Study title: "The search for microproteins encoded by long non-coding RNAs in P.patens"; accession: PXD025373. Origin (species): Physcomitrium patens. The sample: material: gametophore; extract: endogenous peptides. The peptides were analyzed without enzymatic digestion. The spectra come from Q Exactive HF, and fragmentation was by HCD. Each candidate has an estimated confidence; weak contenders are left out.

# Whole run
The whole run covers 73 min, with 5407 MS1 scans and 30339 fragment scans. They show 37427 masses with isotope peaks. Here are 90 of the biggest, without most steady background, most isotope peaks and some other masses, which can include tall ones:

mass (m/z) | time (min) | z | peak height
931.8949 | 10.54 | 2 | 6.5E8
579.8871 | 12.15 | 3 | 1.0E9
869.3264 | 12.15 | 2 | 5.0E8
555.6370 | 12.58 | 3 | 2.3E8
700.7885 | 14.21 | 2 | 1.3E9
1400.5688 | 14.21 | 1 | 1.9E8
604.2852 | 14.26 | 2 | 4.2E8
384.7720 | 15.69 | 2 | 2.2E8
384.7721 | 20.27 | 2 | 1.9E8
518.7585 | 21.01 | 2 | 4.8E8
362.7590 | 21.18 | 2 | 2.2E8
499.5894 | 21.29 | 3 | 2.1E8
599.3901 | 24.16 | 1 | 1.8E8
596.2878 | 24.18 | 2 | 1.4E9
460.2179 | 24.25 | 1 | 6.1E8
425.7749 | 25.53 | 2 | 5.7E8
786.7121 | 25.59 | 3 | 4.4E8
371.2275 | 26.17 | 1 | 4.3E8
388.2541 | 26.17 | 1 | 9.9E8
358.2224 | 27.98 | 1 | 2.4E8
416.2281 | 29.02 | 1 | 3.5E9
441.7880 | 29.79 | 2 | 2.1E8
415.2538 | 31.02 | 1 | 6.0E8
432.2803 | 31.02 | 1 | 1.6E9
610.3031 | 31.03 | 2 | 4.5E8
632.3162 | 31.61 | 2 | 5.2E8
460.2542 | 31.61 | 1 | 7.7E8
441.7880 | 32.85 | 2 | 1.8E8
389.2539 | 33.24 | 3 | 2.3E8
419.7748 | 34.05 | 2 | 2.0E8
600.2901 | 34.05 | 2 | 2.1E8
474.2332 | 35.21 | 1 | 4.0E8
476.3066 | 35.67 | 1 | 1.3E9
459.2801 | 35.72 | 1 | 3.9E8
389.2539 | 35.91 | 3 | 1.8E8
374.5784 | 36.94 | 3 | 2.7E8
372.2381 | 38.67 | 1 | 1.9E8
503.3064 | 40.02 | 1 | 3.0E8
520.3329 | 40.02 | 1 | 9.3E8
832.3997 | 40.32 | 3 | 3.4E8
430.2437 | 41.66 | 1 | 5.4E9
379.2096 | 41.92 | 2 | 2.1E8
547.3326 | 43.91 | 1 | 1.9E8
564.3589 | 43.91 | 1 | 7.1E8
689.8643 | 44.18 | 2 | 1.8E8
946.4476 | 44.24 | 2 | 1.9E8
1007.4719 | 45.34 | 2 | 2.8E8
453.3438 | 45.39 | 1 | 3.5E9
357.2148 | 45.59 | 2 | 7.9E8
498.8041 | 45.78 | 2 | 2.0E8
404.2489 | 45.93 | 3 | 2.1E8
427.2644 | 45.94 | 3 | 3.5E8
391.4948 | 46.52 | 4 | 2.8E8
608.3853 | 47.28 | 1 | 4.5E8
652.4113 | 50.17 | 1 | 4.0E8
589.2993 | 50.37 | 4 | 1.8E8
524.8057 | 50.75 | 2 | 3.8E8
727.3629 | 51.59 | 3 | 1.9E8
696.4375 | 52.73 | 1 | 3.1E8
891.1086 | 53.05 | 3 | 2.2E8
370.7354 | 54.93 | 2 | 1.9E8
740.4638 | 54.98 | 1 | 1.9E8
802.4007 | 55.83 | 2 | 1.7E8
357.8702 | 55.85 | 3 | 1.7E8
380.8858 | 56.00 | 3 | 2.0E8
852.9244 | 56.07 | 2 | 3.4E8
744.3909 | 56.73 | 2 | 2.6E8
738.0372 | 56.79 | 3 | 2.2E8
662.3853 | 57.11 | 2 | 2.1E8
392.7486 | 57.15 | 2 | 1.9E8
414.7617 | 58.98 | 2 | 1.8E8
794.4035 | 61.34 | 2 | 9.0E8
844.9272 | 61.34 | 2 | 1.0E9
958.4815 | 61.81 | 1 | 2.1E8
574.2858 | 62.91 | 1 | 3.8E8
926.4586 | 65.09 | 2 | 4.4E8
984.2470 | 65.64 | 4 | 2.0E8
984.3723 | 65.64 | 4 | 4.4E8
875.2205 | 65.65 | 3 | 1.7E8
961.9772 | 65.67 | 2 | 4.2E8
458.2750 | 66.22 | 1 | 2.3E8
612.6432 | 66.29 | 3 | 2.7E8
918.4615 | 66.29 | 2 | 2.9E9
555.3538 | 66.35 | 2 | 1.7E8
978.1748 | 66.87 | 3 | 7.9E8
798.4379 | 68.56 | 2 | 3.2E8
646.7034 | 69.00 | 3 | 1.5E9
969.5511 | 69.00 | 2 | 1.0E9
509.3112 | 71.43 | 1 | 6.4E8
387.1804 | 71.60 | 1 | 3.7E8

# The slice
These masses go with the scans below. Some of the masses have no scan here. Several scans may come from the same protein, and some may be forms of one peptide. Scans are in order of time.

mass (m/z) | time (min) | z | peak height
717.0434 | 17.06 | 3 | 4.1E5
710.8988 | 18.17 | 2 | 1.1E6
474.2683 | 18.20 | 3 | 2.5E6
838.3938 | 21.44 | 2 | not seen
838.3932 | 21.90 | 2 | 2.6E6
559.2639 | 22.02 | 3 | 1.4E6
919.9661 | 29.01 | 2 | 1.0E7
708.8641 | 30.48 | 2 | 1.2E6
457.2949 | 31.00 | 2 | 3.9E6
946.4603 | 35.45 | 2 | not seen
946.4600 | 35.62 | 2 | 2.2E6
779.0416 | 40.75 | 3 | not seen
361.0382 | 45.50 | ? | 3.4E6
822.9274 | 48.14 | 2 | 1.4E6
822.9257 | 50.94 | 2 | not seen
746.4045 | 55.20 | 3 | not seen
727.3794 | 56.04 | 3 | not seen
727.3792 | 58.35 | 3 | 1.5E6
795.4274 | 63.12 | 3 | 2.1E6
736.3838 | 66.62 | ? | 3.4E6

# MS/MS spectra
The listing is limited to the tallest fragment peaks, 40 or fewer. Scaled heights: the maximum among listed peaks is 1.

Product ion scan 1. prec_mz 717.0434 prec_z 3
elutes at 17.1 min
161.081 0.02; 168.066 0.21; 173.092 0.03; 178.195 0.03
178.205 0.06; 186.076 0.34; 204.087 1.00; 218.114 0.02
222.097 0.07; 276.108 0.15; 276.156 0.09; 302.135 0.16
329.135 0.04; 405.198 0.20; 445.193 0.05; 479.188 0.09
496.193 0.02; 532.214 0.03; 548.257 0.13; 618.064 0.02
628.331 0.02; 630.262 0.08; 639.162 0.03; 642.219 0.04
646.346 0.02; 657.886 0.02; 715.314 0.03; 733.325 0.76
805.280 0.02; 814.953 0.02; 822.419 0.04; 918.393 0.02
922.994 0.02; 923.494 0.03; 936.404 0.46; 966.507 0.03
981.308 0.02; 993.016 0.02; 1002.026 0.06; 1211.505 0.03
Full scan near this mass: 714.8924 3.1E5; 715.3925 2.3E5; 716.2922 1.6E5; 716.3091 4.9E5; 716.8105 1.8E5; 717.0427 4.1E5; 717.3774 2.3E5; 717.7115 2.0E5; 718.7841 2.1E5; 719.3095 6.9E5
What each peak is: b19^2+ = 1002.026, b18^2+ = 966.507, b17^2+ iso1 = 923.494, y2 = 218.114, b19-H2O^2+ = 993.016, b17^2+ = 922.994, b15^2+ = 814.953
Suggested sequence: FAKSRGGHVVNKVTFSESAQ (about even, 60%); or anything else (about even, 40%)

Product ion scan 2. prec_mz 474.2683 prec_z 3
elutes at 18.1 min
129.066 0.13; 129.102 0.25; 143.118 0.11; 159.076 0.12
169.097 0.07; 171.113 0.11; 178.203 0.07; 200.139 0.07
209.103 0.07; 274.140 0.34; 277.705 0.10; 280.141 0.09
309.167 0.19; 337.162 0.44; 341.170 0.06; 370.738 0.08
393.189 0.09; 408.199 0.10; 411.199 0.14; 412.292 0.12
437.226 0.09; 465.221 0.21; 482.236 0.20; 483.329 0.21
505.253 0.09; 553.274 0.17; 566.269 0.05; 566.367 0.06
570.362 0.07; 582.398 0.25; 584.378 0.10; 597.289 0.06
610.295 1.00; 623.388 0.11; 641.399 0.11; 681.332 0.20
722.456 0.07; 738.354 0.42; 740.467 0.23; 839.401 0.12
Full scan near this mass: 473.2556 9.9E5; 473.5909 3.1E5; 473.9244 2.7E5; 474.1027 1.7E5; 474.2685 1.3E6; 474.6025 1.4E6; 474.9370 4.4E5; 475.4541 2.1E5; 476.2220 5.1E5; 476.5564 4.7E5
What each peak is: y7 = 610.295, GAAH internal = 337.162, y9 = 738.354, y3 = 274.140, b6 = 582.398, b8 = 740.467, b5 = 483.329, y5 = 482.236, y8 = 681.332, y6 = 553.274, y4 = 411.199, GA internal = 129.066, b4 = 412.292, y2-H2O = 159.076, y10 = 839.401, b2 = 171.113, a2 = 143.118, AAH internal = 280.141, y4-H2O = 393.189, y12^2+ = 505.253, b8^2+ = 370.738, AH internal = 209.103, PA internal = 169.097, AK internal = 200.139, b8-H2O = 722.456, y8^2+ = 341.170
Suggested sequence: VAKLAVTGAGAAHPAS (almost certain, 99%)

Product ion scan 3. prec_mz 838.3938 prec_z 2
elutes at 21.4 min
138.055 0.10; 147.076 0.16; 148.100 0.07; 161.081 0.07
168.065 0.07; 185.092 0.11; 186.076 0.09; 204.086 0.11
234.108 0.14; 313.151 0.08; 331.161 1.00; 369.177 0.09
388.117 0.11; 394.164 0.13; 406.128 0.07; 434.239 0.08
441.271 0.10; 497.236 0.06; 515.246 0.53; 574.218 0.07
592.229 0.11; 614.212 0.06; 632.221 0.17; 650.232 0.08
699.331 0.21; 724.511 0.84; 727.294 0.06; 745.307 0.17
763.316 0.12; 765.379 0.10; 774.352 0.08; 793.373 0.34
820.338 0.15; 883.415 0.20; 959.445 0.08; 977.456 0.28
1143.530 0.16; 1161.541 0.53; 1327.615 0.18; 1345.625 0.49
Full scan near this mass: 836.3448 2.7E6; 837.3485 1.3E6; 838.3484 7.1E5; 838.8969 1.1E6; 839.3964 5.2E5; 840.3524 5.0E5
What each peak is: y3 = 331.161, b12 = 1161.541, y5 = 515.246, b14 = 1345.625, b8 = 793.373, b10 = 977.456, y7 = 699.331, y9 = 883.415, b14-H2O = 1327.615, y1 = 147.076, b12-H2O = 1143.530, y2 = 234.108, PS internal = 185.092, a8 = 765.379, PSPS internal = 369.177, b10-H2O = 959.445, y3-H2O = 313.151, y5-H2O = 497.236
Suggested sequence: PPSPPTSEPSPSPSPSQ (highly likely, 90%)

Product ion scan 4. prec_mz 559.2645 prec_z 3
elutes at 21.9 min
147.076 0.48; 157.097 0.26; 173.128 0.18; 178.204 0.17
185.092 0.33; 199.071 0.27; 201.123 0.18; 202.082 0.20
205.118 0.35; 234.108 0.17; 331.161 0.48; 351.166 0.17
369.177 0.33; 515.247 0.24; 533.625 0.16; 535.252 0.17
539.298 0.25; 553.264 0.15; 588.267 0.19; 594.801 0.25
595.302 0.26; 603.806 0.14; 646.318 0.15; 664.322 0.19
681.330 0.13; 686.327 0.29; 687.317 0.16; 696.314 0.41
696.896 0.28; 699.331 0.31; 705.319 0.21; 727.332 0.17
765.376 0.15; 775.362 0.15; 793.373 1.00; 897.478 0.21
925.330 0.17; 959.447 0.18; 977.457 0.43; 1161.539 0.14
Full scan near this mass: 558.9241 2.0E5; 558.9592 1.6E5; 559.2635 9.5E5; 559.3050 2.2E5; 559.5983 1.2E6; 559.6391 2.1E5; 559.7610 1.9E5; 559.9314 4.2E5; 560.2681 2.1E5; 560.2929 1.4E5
The same neutral mass as scan 3, in a different charge state and at about the same time. Shared peaks include scan 3's b8, b10, b12, y1, y2, y3, y5 and y7.
What each peak is: b8 = 793.373, y3 = 331.161, y1 = 147.076, b10 = 977.457, PS internal = 185.092, PSPS internal = 369.177, y7 = 699.331, PS-CO internal = 157.097, y5 = 515.247, b10-H2O = 959.447, y2 = 234.108, b7-H2O = 646.318, b8-H2O = 775.362, a8 = 765.376, prec-H2O^3+ = 553.264, b12 = 1161.539
Suggested sequence: PPSPPTSEPSPSPSPSQ (highly likely, 90%)

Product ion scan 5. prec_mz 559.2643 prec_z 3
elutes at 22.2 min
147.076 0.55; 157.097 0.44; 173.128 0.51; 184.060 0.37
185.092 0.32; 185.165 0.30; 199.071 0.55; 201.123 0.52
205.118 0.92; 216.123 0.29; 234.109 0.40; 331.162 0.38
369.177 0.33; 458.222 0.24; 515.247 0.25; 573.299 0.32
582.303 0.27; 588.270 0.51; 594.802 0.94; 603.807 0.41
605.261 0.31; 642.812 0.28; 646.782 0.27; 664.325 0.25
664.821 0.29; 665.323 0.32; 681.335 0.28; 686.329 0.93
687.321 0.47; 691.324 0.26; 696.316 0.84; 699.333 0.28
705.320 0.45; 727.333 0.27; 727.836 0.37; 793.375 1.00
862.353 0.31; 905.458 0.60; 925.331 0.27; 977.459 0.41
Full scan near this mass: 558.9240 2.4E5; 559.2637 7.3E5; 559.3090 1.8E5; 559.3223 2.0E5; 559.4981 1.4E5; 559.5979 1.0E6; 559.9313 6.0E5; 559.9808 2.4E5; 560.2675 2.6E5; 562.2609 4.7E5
Same precursor as scan 4 and at about the same time. Shared peaks include scan 4's b8, b10, y1, y2, y3, y5 and y7.
What each peak is: b8 = 793.375, y1 = 147.076, b10 = 977.459, y2 = 234.109, y3 = 331.162, PSPS internal = 369.177, y7 = 699.333, y5 = 515.247, b7 = 664.325
Suggested sequence: PPSPPTSEPSPSPSPSQ (highly likely, 90%)

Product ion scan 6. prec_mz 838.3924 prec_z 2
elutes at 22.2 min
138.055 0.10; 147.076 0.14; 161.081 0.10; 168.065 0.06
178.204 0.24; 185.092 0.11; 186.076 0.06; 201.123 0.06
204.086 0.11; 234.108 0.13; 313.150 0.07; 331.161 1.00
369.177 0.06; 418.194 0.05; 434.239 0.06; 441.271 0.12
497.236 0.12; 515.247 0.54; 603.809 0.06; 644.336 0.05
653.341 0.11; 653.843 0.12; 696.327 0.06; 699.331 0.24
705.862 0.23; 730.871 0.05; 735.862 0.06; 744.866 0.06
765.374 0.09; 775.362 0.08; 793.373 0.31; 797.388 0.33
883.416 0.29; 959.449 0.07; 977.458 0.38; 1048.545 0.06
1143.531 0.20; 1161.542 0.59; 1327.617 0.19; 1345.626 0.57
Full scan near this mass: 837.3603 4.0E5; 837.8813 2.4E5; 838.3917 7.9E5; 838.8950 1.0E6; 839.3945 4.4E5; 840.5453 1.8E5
The same neutral mass as scan 5, at another charge and at about the same time. Shared peaks include scan 5's b8, b10, y1, y2, y3, y5 and y7.
What each peak is: y3 = 331.161, b12 = 1161.542, b14 = 1345.626, y5 = 515.247, b10 = 977.458, b8 = 793.373, y9 = 883.416, y7 = 699.331, b12-H2O = 1143.531, b14-H2O = 1327.617, y1 = 147.076, y2 = 234.108, y5-H2O = 497.236, PS internal = 185.092, a8 = 765.374, b8-H2O = 775.362, y3-H2O = 313.150, b10-H2O = 959.449, PSPS internal = 369.177, y4 = 418.194
Suggested sequence: PPSPPTSEPSPSPSPSQ (highly likely, 90%)

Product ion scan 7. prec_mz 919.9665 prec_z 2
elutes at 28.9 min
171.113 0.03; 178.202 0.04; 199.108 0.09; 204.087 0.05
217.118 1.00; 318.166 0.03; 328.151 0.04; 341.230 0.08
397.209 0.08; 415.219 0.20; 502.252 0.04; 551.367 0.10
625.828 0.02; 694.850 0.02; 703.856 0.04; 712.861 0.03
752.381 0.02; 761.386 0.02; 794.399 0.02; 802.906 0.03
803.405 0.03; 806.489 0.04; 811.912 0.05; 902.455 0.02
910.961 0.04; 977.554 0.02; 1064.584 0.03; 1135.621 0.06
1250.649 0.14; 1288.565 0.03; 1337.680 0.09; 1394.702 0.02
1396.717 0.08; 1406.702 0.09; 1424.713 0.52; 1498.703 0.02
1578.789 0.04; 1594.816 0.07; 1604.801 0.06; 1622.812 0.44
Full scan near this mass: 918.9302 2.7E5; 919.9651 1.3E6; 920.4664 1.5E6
What each peak is: y2 = 217.118, b15 = 1424.713, b17 = 1622.812, y4 = 415.219, b13 = 1250.649, b5 = 551.367, b14 = 1337.680, b15-H2O = 1406.702, y2-H2O = 199.108, a15 = 1396.717, y4-H2O = 397.209, b3 = 341.230, a17 = 1594.816, b17-H2O = 1604.801, b12 = 1135.621, b17^2+ = 811.912, prec-H2O^2+ = 910.961, y5 = 502.252, b15-H2O^2+ = 703.856, b8 = 806.489, y3 = 318.166, b17-NH3^2+ = 803.405, y14 = 1288.565, b17-H2O^2+ = 802.906, b11 = 1064.584, b15^2+ = 712.861, b13^2+ = 625.828, y16 = 1498.703, b10 = 977.554, b16^2+ = 761.386, b16-H2O^2+ = 752.381
Suggested sequence: ALRPLPSANGSADSSPTPT (almost certain, 99%)

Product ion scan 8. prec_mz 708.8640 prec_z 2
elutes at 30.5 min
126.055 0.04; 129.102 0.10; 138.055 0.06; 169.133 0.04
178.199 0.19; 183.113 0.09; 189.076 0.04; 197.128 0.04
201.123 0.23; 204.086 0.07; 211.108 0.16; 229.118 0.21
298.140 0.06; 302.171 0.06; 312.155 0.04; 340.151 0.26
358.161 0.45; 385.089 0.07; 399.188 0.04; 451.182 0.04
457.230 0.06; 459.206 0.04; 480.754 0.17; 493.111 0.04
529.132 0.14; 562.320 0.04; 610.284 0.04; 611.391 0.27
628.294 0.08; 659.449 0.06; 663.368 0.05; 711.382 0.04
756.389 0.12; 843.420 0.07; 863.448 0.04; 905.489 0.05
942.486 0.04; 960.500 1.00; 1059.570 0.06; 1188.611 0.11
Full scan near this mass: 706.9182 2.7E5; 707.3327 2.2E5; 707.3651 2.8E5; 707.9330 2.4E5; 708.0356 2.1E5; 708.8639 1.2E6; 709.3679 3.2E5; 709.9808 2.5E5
What each peak is: y10 = 960.500, b3 = 358.161, b3-H2O = 340.151, a2 = 201.123, b2 = 229.118, y10^2+ = 480.754, b2-H2O = 211.108, y12 = 1188.611, y11 = 1059.570, b4 = 457.230, PAE internal = 298.140, y7 = 663.368, VP internal = 197.128, PAET internal = 399.188, y6 = 562.320, y9 = 863.448, y10-H2O = 942.486, VP-CO internal = 169.133
Suggested sequence: EVEVPAETSAAKSV (highly likely, 90%)

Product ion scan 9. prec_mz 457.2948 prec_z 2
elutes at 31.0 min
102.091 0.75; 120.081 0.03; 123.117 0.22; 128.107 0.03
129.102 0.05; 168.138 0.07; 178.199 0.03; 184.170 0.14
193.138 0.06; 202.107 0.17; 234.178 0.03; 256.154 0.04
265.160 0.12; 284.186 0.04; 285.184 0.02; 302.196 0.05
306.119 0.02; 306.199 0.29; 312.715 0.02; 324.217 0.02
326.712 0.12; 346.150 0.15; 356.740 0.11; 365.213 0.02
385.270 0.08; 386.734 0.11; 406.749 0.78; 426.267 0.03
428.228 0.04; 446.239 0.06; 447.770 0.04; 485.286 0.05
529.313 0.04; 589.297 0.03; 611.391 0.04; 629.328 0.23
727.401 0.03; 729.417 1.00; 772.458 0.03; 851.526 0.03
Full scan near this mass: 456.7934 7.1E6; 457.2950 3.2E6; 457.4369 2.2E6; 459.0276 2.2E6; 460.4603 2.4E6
What each peak is: nothing assigned
Suggested sequence: unknown

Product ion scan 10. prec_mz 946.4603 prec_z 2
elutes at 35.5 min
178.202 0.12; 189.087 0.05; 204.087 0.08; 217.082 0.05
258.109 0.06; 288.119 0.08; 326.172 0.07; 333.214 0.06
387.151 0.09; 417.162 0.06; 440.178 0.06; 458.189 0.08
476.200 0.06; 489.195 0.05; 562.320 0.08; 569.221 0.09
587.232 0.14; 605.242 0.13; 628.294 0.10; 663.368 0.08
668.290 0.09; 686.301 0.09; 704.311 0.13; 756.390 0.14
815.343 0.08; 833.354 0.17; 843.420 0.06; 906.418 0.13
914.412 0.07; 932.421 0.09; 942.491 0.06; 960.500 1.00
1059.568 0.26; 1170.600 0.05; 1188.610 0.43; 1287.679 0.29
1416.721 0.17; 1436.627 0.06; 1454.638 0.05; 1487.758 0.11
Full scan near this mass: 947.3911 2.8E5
Against scan 8, the neutral mass is about 475.19 Da heavier. The peaks in common include scan 8's y6, y7, y10, y11 and y12. Moved by the same mass: that scan's b2 to 704.311 (b7 here), b3 to 833.354 (b8 here), b4 to 932.421 (b9 here).
What each peak is: y10 = 960.500, y12 = 1188.610, y13 = 1287.679, y11 = 1059.568, b8 = 833.354, y14 = 1416.721, b6-H2O = 587.232, b6 = 605.242, b7 = 704.311, y15 = 1487.758, b4-H2O = 387.151, b9 = 932.421, b7-H2O = 686.301, SEA internal = 288.119, b8-H2O = 815.343, y7 = 663.368, b5-H2O = 458.189, y6 = 562.320, b9-H2O = 914.412, EVP internal = 326.172, y17-H2O^2+ = 843.420, b3-H2O = 258.109, y10-H2O = 942.491, SEAE internal = 417.162, y3 = 333.214, b5 = 476.200, SE internal = 217.082, b2 = 189.087, y12-H2O = 1170.600
Suggested sequence: STSEAEVEVPAETSAAKSV (almost certain, 99%)

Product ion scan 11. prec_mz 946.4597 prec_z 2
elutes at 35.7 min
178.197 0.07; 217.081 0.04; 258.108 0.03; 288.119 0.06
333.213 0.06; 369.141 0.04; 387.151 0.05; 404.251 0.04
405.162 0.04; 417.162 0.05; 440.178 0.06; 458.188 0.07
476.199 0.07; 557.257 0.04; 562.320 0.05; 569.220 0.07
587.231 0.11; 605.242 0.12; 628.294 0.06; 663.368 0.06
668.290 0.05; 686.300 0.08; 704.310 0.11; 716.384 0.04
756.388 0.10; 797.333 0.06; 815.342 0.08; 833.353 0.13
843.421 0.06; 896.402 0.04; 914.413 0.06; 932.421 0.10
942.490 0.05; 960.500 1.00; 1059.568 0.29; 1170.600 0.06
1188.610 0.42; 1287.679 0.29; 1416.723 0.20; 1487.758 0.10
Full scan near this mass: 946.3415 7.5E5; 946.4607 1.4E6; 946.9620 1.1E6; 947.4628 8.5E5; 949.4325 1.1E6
The same precursor as scan 10 and at about the same time. Shared peaks include that scan's y6, y7, y10, y11, y12, y13, y14 and y15.
What each peak is: y10 = 960.500, y12 = 1188.610, y11 = 1059.568, y13 = 1287.679, y14 = 1416.723, b8 = 833.353, b6 = 605.242, b7 = 704.310, b6-H2O = 587.231, b9 = 932.421, y15 = 1487.758, b7-H2O = 686.300, b8-H2O = 815.342, b5-H2O = 458.188, b5 = 476.199, y7 = 663.368, SEA internal = 288.119, y17-H2O^2+ = 843.421, y12-H2O = 1170.600, y3 = 333.213, b9-H2O = 914.413, y6 = 562.320, y10-H2O = 942.490, SEAE internal = 417.162, b4-H2O = 387.151, PAETSA internal = 557.257, b4 = 405.162, SE internal = 217.081, y4 = 404.251, b3-H2O = 258.108
Suggested sequence: STSEAEVEVPAETSAAKSV (almost certain, 99%)

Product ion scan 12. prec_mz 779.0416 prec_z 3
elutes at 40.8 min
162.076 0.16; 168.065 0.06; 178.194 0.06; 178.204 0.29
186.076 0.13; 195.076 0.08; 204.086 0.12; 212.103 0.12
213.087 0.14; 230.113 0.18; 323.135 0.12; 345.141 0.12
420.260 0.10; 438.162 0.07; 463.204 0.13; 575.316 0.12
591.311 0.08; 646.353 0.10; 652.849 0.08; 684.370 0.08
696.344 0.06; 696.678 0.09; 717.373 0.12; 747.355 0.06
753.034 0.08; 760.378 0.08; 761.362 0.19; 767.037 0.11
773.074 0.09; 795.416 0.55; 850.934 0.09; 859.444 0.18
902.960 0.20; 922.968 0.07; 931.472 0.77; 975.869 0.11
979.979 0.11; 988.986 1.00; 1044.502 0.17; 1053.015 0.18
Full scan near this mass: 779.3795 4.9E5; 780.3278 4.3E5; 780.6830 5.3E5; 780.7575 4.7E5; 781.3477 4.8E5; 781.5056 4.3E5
What each peak is: y19^2+ = 988.986, y18^2+ = 931.472, y15^2+ = 795.416, y17^2+ = 902.960, y16^2+ = 859.444, y20^2+ = 1053.015, TQ internal = 230.113, y20-NH3^2+ = 1044.502, b2-H2O = 213.087, TQD internal = 345.141, TQ-H2O internal = 212.103, y13^2+ = 717.373, y19-H2O^2+ = 979.979, y16-NH3^2+ = 850.934, y12^2+ = 652.849
Suggested sequence: (+42.01)-STQDGSQGVEAIDTARRSSSLQ (highly likely, 90%)

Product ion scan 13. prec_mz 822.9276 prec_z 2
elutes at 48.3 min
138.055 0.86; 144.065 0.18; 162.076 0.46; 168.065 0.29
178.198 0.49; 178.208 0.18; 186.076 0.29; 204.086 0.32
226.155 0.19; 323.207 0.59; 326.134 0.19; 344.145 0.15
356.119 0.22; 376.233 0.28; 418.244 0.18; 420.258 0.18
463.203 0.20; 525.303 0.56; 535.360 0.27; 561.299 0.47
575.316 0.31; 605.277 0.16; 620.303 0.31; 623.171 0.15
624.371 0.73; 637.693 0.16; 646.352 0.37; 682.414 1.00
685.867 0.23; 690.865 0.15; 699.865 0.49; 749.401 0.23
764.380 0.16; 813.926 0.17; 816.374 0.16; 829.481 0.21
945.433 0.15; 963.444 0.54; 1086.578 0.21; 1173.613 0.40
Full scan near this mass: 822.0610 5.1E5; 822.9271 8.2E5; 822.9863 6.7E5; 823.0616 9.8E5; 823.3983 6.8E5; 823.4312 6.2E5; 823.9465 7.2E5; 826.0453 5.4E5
What each peak is: y6 = 682.414, PPK internal = 323.207, b9 = 963.444, b13^2+ = 699.865, y11 = 1173.613, PPKIV internal = 535.360, b14^2+ = 749.401, y7 = 829.481, y10 = 1086.578, b3-H2O = 326.134, prec-H2O^2+ = 813.926, b8 = 816.374, b3 = 344.145, b9-H2O = 945.433, b13-H2O^2+ = 690.865
Suggested sequence: (+42.01)-ATEKSGAEFPPKIVE (almost certain, 99%)

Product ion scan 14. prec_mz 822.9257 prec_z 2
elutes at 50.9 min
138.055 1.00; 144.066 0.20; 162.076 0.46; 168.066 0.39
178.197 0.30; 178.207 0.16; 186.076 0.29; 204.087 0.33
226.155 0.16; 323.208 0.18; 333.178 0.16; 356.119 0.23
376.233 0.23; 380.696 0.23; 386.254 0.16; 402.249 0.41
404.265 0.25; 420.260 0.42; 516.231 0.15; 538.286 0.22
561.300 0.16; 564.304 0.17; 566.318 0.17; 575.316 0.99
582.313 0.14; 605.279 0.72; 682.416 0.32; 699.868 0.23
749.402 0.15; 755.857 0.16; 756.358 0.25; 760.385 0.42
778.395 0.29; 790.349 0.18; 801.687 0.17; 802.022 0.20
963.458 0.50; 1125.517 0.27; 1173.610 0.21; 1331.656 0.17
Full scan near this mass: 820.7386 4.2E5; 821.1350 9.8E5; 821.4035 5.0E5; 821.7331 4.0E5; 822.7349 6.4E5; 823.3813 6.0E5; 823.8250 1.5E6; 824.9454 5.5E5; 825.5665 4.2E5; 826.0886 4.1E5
The same precursor as scan 13, but 3 min later. Shared peaks include scan 13's b13^2+, b14^2+, y6 and y11.
What each peak is: y6 = 682.416, b13^2+ = 699.868, y11 = 1173.610, b14^2+ = 749.402
Suggested sequence: (+42.01)-ATEKSGAEFPPKIVE (highly likely, 90%)

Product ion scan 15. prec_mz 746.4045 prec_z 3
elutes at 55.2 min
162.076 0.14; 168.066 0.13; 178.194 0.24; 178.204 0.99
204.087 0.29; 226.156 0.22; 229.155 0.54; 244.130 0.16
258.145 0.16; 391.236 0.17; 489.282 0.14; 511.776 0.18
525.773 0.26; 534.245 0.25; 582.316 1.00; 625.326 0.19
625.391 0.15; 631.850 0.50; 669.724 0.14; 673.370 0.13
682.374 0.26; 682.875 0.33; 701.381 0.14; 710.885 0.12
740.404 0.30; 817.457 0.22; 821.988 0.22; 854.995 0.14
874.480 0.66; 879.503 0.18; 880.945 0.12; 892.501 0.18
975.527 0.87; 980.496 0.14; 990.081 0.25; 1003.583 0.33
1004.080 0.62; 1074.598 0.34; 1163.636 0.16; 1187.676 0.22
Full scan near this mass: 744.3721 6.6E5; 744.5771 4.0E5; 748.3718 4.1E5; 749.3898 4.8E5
What each peak is: b11^2+ = 582.316, y11 = 975.527, y10 = 874.480, b12^2+ = 631.850, y12 = 1074.598, b13^2+ iso1 = 682.875, prec-H2O^3+ = 740.404, b10^2+ = 525.773, b13^2+ = 682.374, y17^2+ = 821.988, y9 = 817.457, y13 = 1187.676, y18^2+ = 879.503, a3 = 258.145, SVG internal = 244.130, b13-H2O^2+ = 673.370, b14^2+ = 710.885
Suggested sequence: (+42.01)-GSVGHDVRTVLVTGAGGRTGSLV (highly likely, 90%)

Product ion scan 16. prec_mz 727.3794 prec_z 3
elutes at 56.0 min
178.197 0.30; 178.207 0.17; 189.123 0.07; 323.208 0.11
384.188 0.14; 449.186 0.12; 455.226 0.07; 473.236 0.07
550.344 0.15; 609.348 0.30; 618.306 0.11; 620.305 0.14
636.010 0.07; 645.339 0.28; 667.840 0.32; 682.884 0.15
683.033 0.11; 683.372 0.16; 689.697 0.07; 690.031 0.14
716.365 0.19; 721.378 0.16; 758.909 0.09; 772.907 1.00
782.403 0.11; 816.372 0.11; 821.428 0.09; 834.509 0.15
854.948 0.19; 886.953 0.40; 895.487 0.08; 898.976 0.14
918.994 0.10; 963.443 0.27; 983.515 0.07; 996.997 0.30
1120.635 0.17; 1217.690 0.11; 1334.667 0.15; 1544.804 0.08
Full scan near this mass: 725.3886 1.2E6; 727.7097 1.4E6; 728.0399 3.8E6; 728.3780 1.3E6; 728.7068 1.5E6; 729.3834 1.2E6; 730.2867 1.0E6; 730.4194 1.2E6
Relative to scan 13, this peptide measures about 535.28 Da heavier. Shared peaks include that scan's b8 and b9. Shifted by that mass: that scan's y6 to 1217.690 (y11 here).
What each peak is: y11^2+ = 609.348, b9 = 963.443, y16^2+ = 854.948, y10 = 1120.635, prec-H2O^3+ = 721.378, y12^2+ = 682.884, b17^2+ = 898.976, y19^3+ iso1 = 690.031, y3 = 384.188, PPK internal = 323.208, b8 = 816.372, y11 = 1217.690, y7 = 782.403, y17^2+ = 918.994, y8 = 895.487, y4 = 455.226, y19^3+ = 689.697, y18^2+ = 983.515
Suggested sequence: (+42.01)-ATEKSGAEFPPKIVEVAHLD (almost certain, 99%)

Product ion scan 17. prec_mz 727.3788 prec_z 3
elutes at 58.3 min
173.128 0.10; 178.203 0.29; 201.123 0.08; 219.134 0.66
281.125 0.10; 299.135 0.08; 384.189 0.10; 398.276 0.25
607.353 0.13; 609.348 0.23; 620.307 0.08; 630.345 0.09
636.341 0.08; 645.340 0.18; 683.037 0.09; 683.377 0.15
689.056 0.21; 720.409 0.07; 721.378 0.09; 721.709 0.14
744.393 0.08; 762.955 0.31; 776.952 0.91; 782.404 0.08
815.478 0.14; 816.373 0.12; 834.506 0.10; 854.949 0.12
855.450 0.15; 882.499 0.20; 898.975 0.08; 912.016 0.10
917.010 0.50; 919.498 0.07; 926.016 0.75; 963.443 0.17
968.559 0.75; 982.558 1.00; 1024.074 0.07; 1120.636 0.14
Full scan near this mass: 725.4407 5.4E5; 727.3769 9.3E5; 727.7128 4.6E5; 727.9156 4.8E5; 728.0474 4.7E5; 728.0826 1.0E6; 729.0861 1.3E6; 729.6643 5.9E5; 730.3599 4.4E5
Same precursor as scan 16, but 2 min later. Shared peaks include scan 16's b8, b9, b17^2+, y3, y7, y10, y11^2+ and y16^2+.
What each peak is: y11^2+ = 609.348, b9 = 963.443, y16^2+ iso1 = 855.450, prec-NH3^3+ = 721.709, y10 = 1120.636, y16^2+ = 854.949, b8 = 816.373, y3 = 384.189, prec-H2O^3+ = 721.378, b17^2+ = 898.975, y7 = 782.404
Suggested sequence: (+42.01)-ATEKSGAEFPPKIVEVAHLD (highly likely, 90%)

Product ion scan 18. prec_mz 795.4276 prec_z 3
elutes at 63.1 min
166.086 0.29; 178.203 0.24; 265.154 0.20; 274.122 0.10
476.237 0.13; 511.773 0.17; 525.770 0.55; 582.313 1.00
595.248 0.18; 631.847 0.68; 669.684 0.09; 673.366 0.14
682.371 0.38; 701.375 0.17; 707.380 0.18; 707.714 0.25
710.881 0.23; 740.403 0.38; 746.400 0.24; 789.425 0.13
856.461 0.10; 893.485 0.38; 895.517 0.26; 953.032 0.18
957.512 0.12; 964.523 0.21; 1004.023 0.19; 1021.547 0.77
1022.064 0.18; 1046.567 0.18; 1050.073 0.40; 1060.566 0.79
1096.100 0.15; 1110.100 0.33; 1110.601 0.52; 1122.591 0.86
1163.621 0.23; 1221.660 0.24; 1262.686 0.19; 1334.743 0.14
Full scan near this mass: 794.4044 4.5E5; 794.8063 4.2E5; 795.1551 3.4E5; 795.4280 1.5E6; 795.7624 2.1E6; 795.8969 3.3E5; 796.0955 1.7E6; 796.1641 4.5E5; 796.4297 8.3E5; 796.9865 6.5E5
Compared with scan 15, this peptide measures about 147.07 Da heavier. Recurring here: scan 15's b10^2+, b11^2+, b12^2+, b13^2+ and b14^2+. Moved by the same mass: scan 15's y9 to 964.523 (y10 here), y10 to 1021.547 (y11 here), y11 to 1122.591 (y12 here), y12 to 1221.660 (y13 here), y13 to 1334.743 (y14 here).
What each peak is: b11^2+ = 582.313, y12 = 1122.591, b22^2+ = 1060.566, y11 = 1021.547, b12^2+ = 631.847, b10^2+ = 525.770, b23^2+ iso1 = 1110.601, y21^2+ = 1050.073, y9 = 893.485, b13^2+ = 682.371, b23^2+ = 1110.100, y1 = 166.086, y18^2+ = 895.517, y13 = 1221.660, b15^2+ = 746.400, b14^2+ = 710.881, b11 = 1163.621, y10 = 964.523, y2 = 265.154, b12 = 1262.686, b21^2+ = 1004.023, b6 = 595.248, y19^2+ = 953.032, b13-H2O^2+ = 673.366, y14 = 1334.743, prec-H2O^3+ = 789.425, b9^2+ = 476.237
Suggested sequence: (+42.01)-GSVGHDVRTVLVTGAGGRTGSLVF (almost certain, 99%)

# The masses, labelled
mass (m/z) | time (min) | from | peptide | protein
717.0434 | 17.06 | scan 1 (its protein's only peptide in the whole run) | FAKSRGGHVVNKVTFSESAQ (uncertain) | Isochorismatase-like domain-containing protein (A0A2K1J0N2), if the peptide is right (rests on one peptide)
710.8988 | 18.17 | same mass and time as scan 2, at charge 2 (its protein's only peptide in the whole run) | VAKLAVTGAGAAHPAS | Uncharacterized protein (A0A2K1IVQ6) (rests on one peptide)
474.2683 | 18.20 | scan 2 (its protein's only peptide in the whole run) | VAKLAVTGAGAAHPAS | Uncharacterized protein (A0A2K1IVQ6) (rests on one peptide)
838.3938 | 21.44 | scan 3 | PPSPPTSEPSPSPSPSQ | Uncharacterized protein (A0A2K1L338)
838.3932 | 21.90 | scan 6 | PPSPPTSEPSPSPSPSQ | Uncharacterized protein (A0A2K1L338)
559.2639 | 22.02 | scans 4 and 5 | PPSPPTSEPSPSPSPSQ | Uncharacterized protein (A0A2K1L338)
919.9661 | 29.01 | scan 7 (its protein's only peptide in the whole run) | ALRPLPSANGSADSSPTPT | ATP-dependent Clp protease proteolytic subunit (A9S5E8) (rests on one peptide)
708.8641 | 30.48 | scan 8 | EVEVPAETSAAKSV | Rhodanese domain-containing protein (A9SUK7)
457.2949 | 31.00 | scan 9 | unknown | -
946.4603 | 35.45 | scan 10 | STSEAEVEVPAETSAAKSV | Rhodanese domain-containing protein (A9SUK7)
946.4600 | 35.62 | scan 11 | STSEAEVEVPAETSAAKSV | Rhodanese domain-containing protein (A9SUK7)
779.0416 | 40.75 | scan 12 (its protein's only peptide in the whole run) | (+42.01)-STQDGSQGVEAIDTARRSSSLQ | CBS domain-containing protein (A0A2K1JUQ9) (rests on one peptide)
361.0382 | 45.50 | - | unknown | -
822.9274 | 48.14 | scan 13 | (+42.01)-ATEKSGAEFPPKIVE | Uncharacterized protein (A0A2K1KIG7)
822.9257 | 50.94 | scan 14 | (+42.01)-ATEKSGAEFPPKIVE | Uncharacterized protein (A0A2K1KIG7)
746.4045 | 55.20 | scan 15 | (+42.01)-GSVGHDVRTVLVTGAGGRTGSLV | NAD(P)-binding domain-containing protein (A9TK47)
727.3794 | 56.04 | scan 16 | (+42.01)-ATEKSGAEFPPKIVEVAHLD | Uncharacterized protein (A0A2K1KIG7)
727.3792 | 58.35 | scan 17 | (+42.01)-ATEKSGAEFPPKIVEVAHLD | Uncharacterized protein (A0A2K1KIG7)
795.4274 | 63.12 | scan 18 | (+42.01)-GSVGHDVRTVLVTGAGGRTGSLVF | NAD(P)-binding domain-containing protein (A9TK47)
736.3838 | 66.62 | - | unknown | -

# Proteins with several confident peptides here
- Scans 8, 10 and 11: 2 peptides of Rhodanese domain-containing protein (LOC112287651, A9SUK7). These scans cover residues 549-567 of its 567 residues.
- Scans 13, 14, 16 and 17: 2 peptides of Uncharacterized protein (PHYPA_007246, A0A2K1KIG7). These scans cover residues 2-21 of its 484 residues.
- Scans 15 and 18: 2 peptides of NAD(P)-binding domain-containing protein (LOC112292471, A9TK47). These scans cover residues 2-25 of its 255 residues.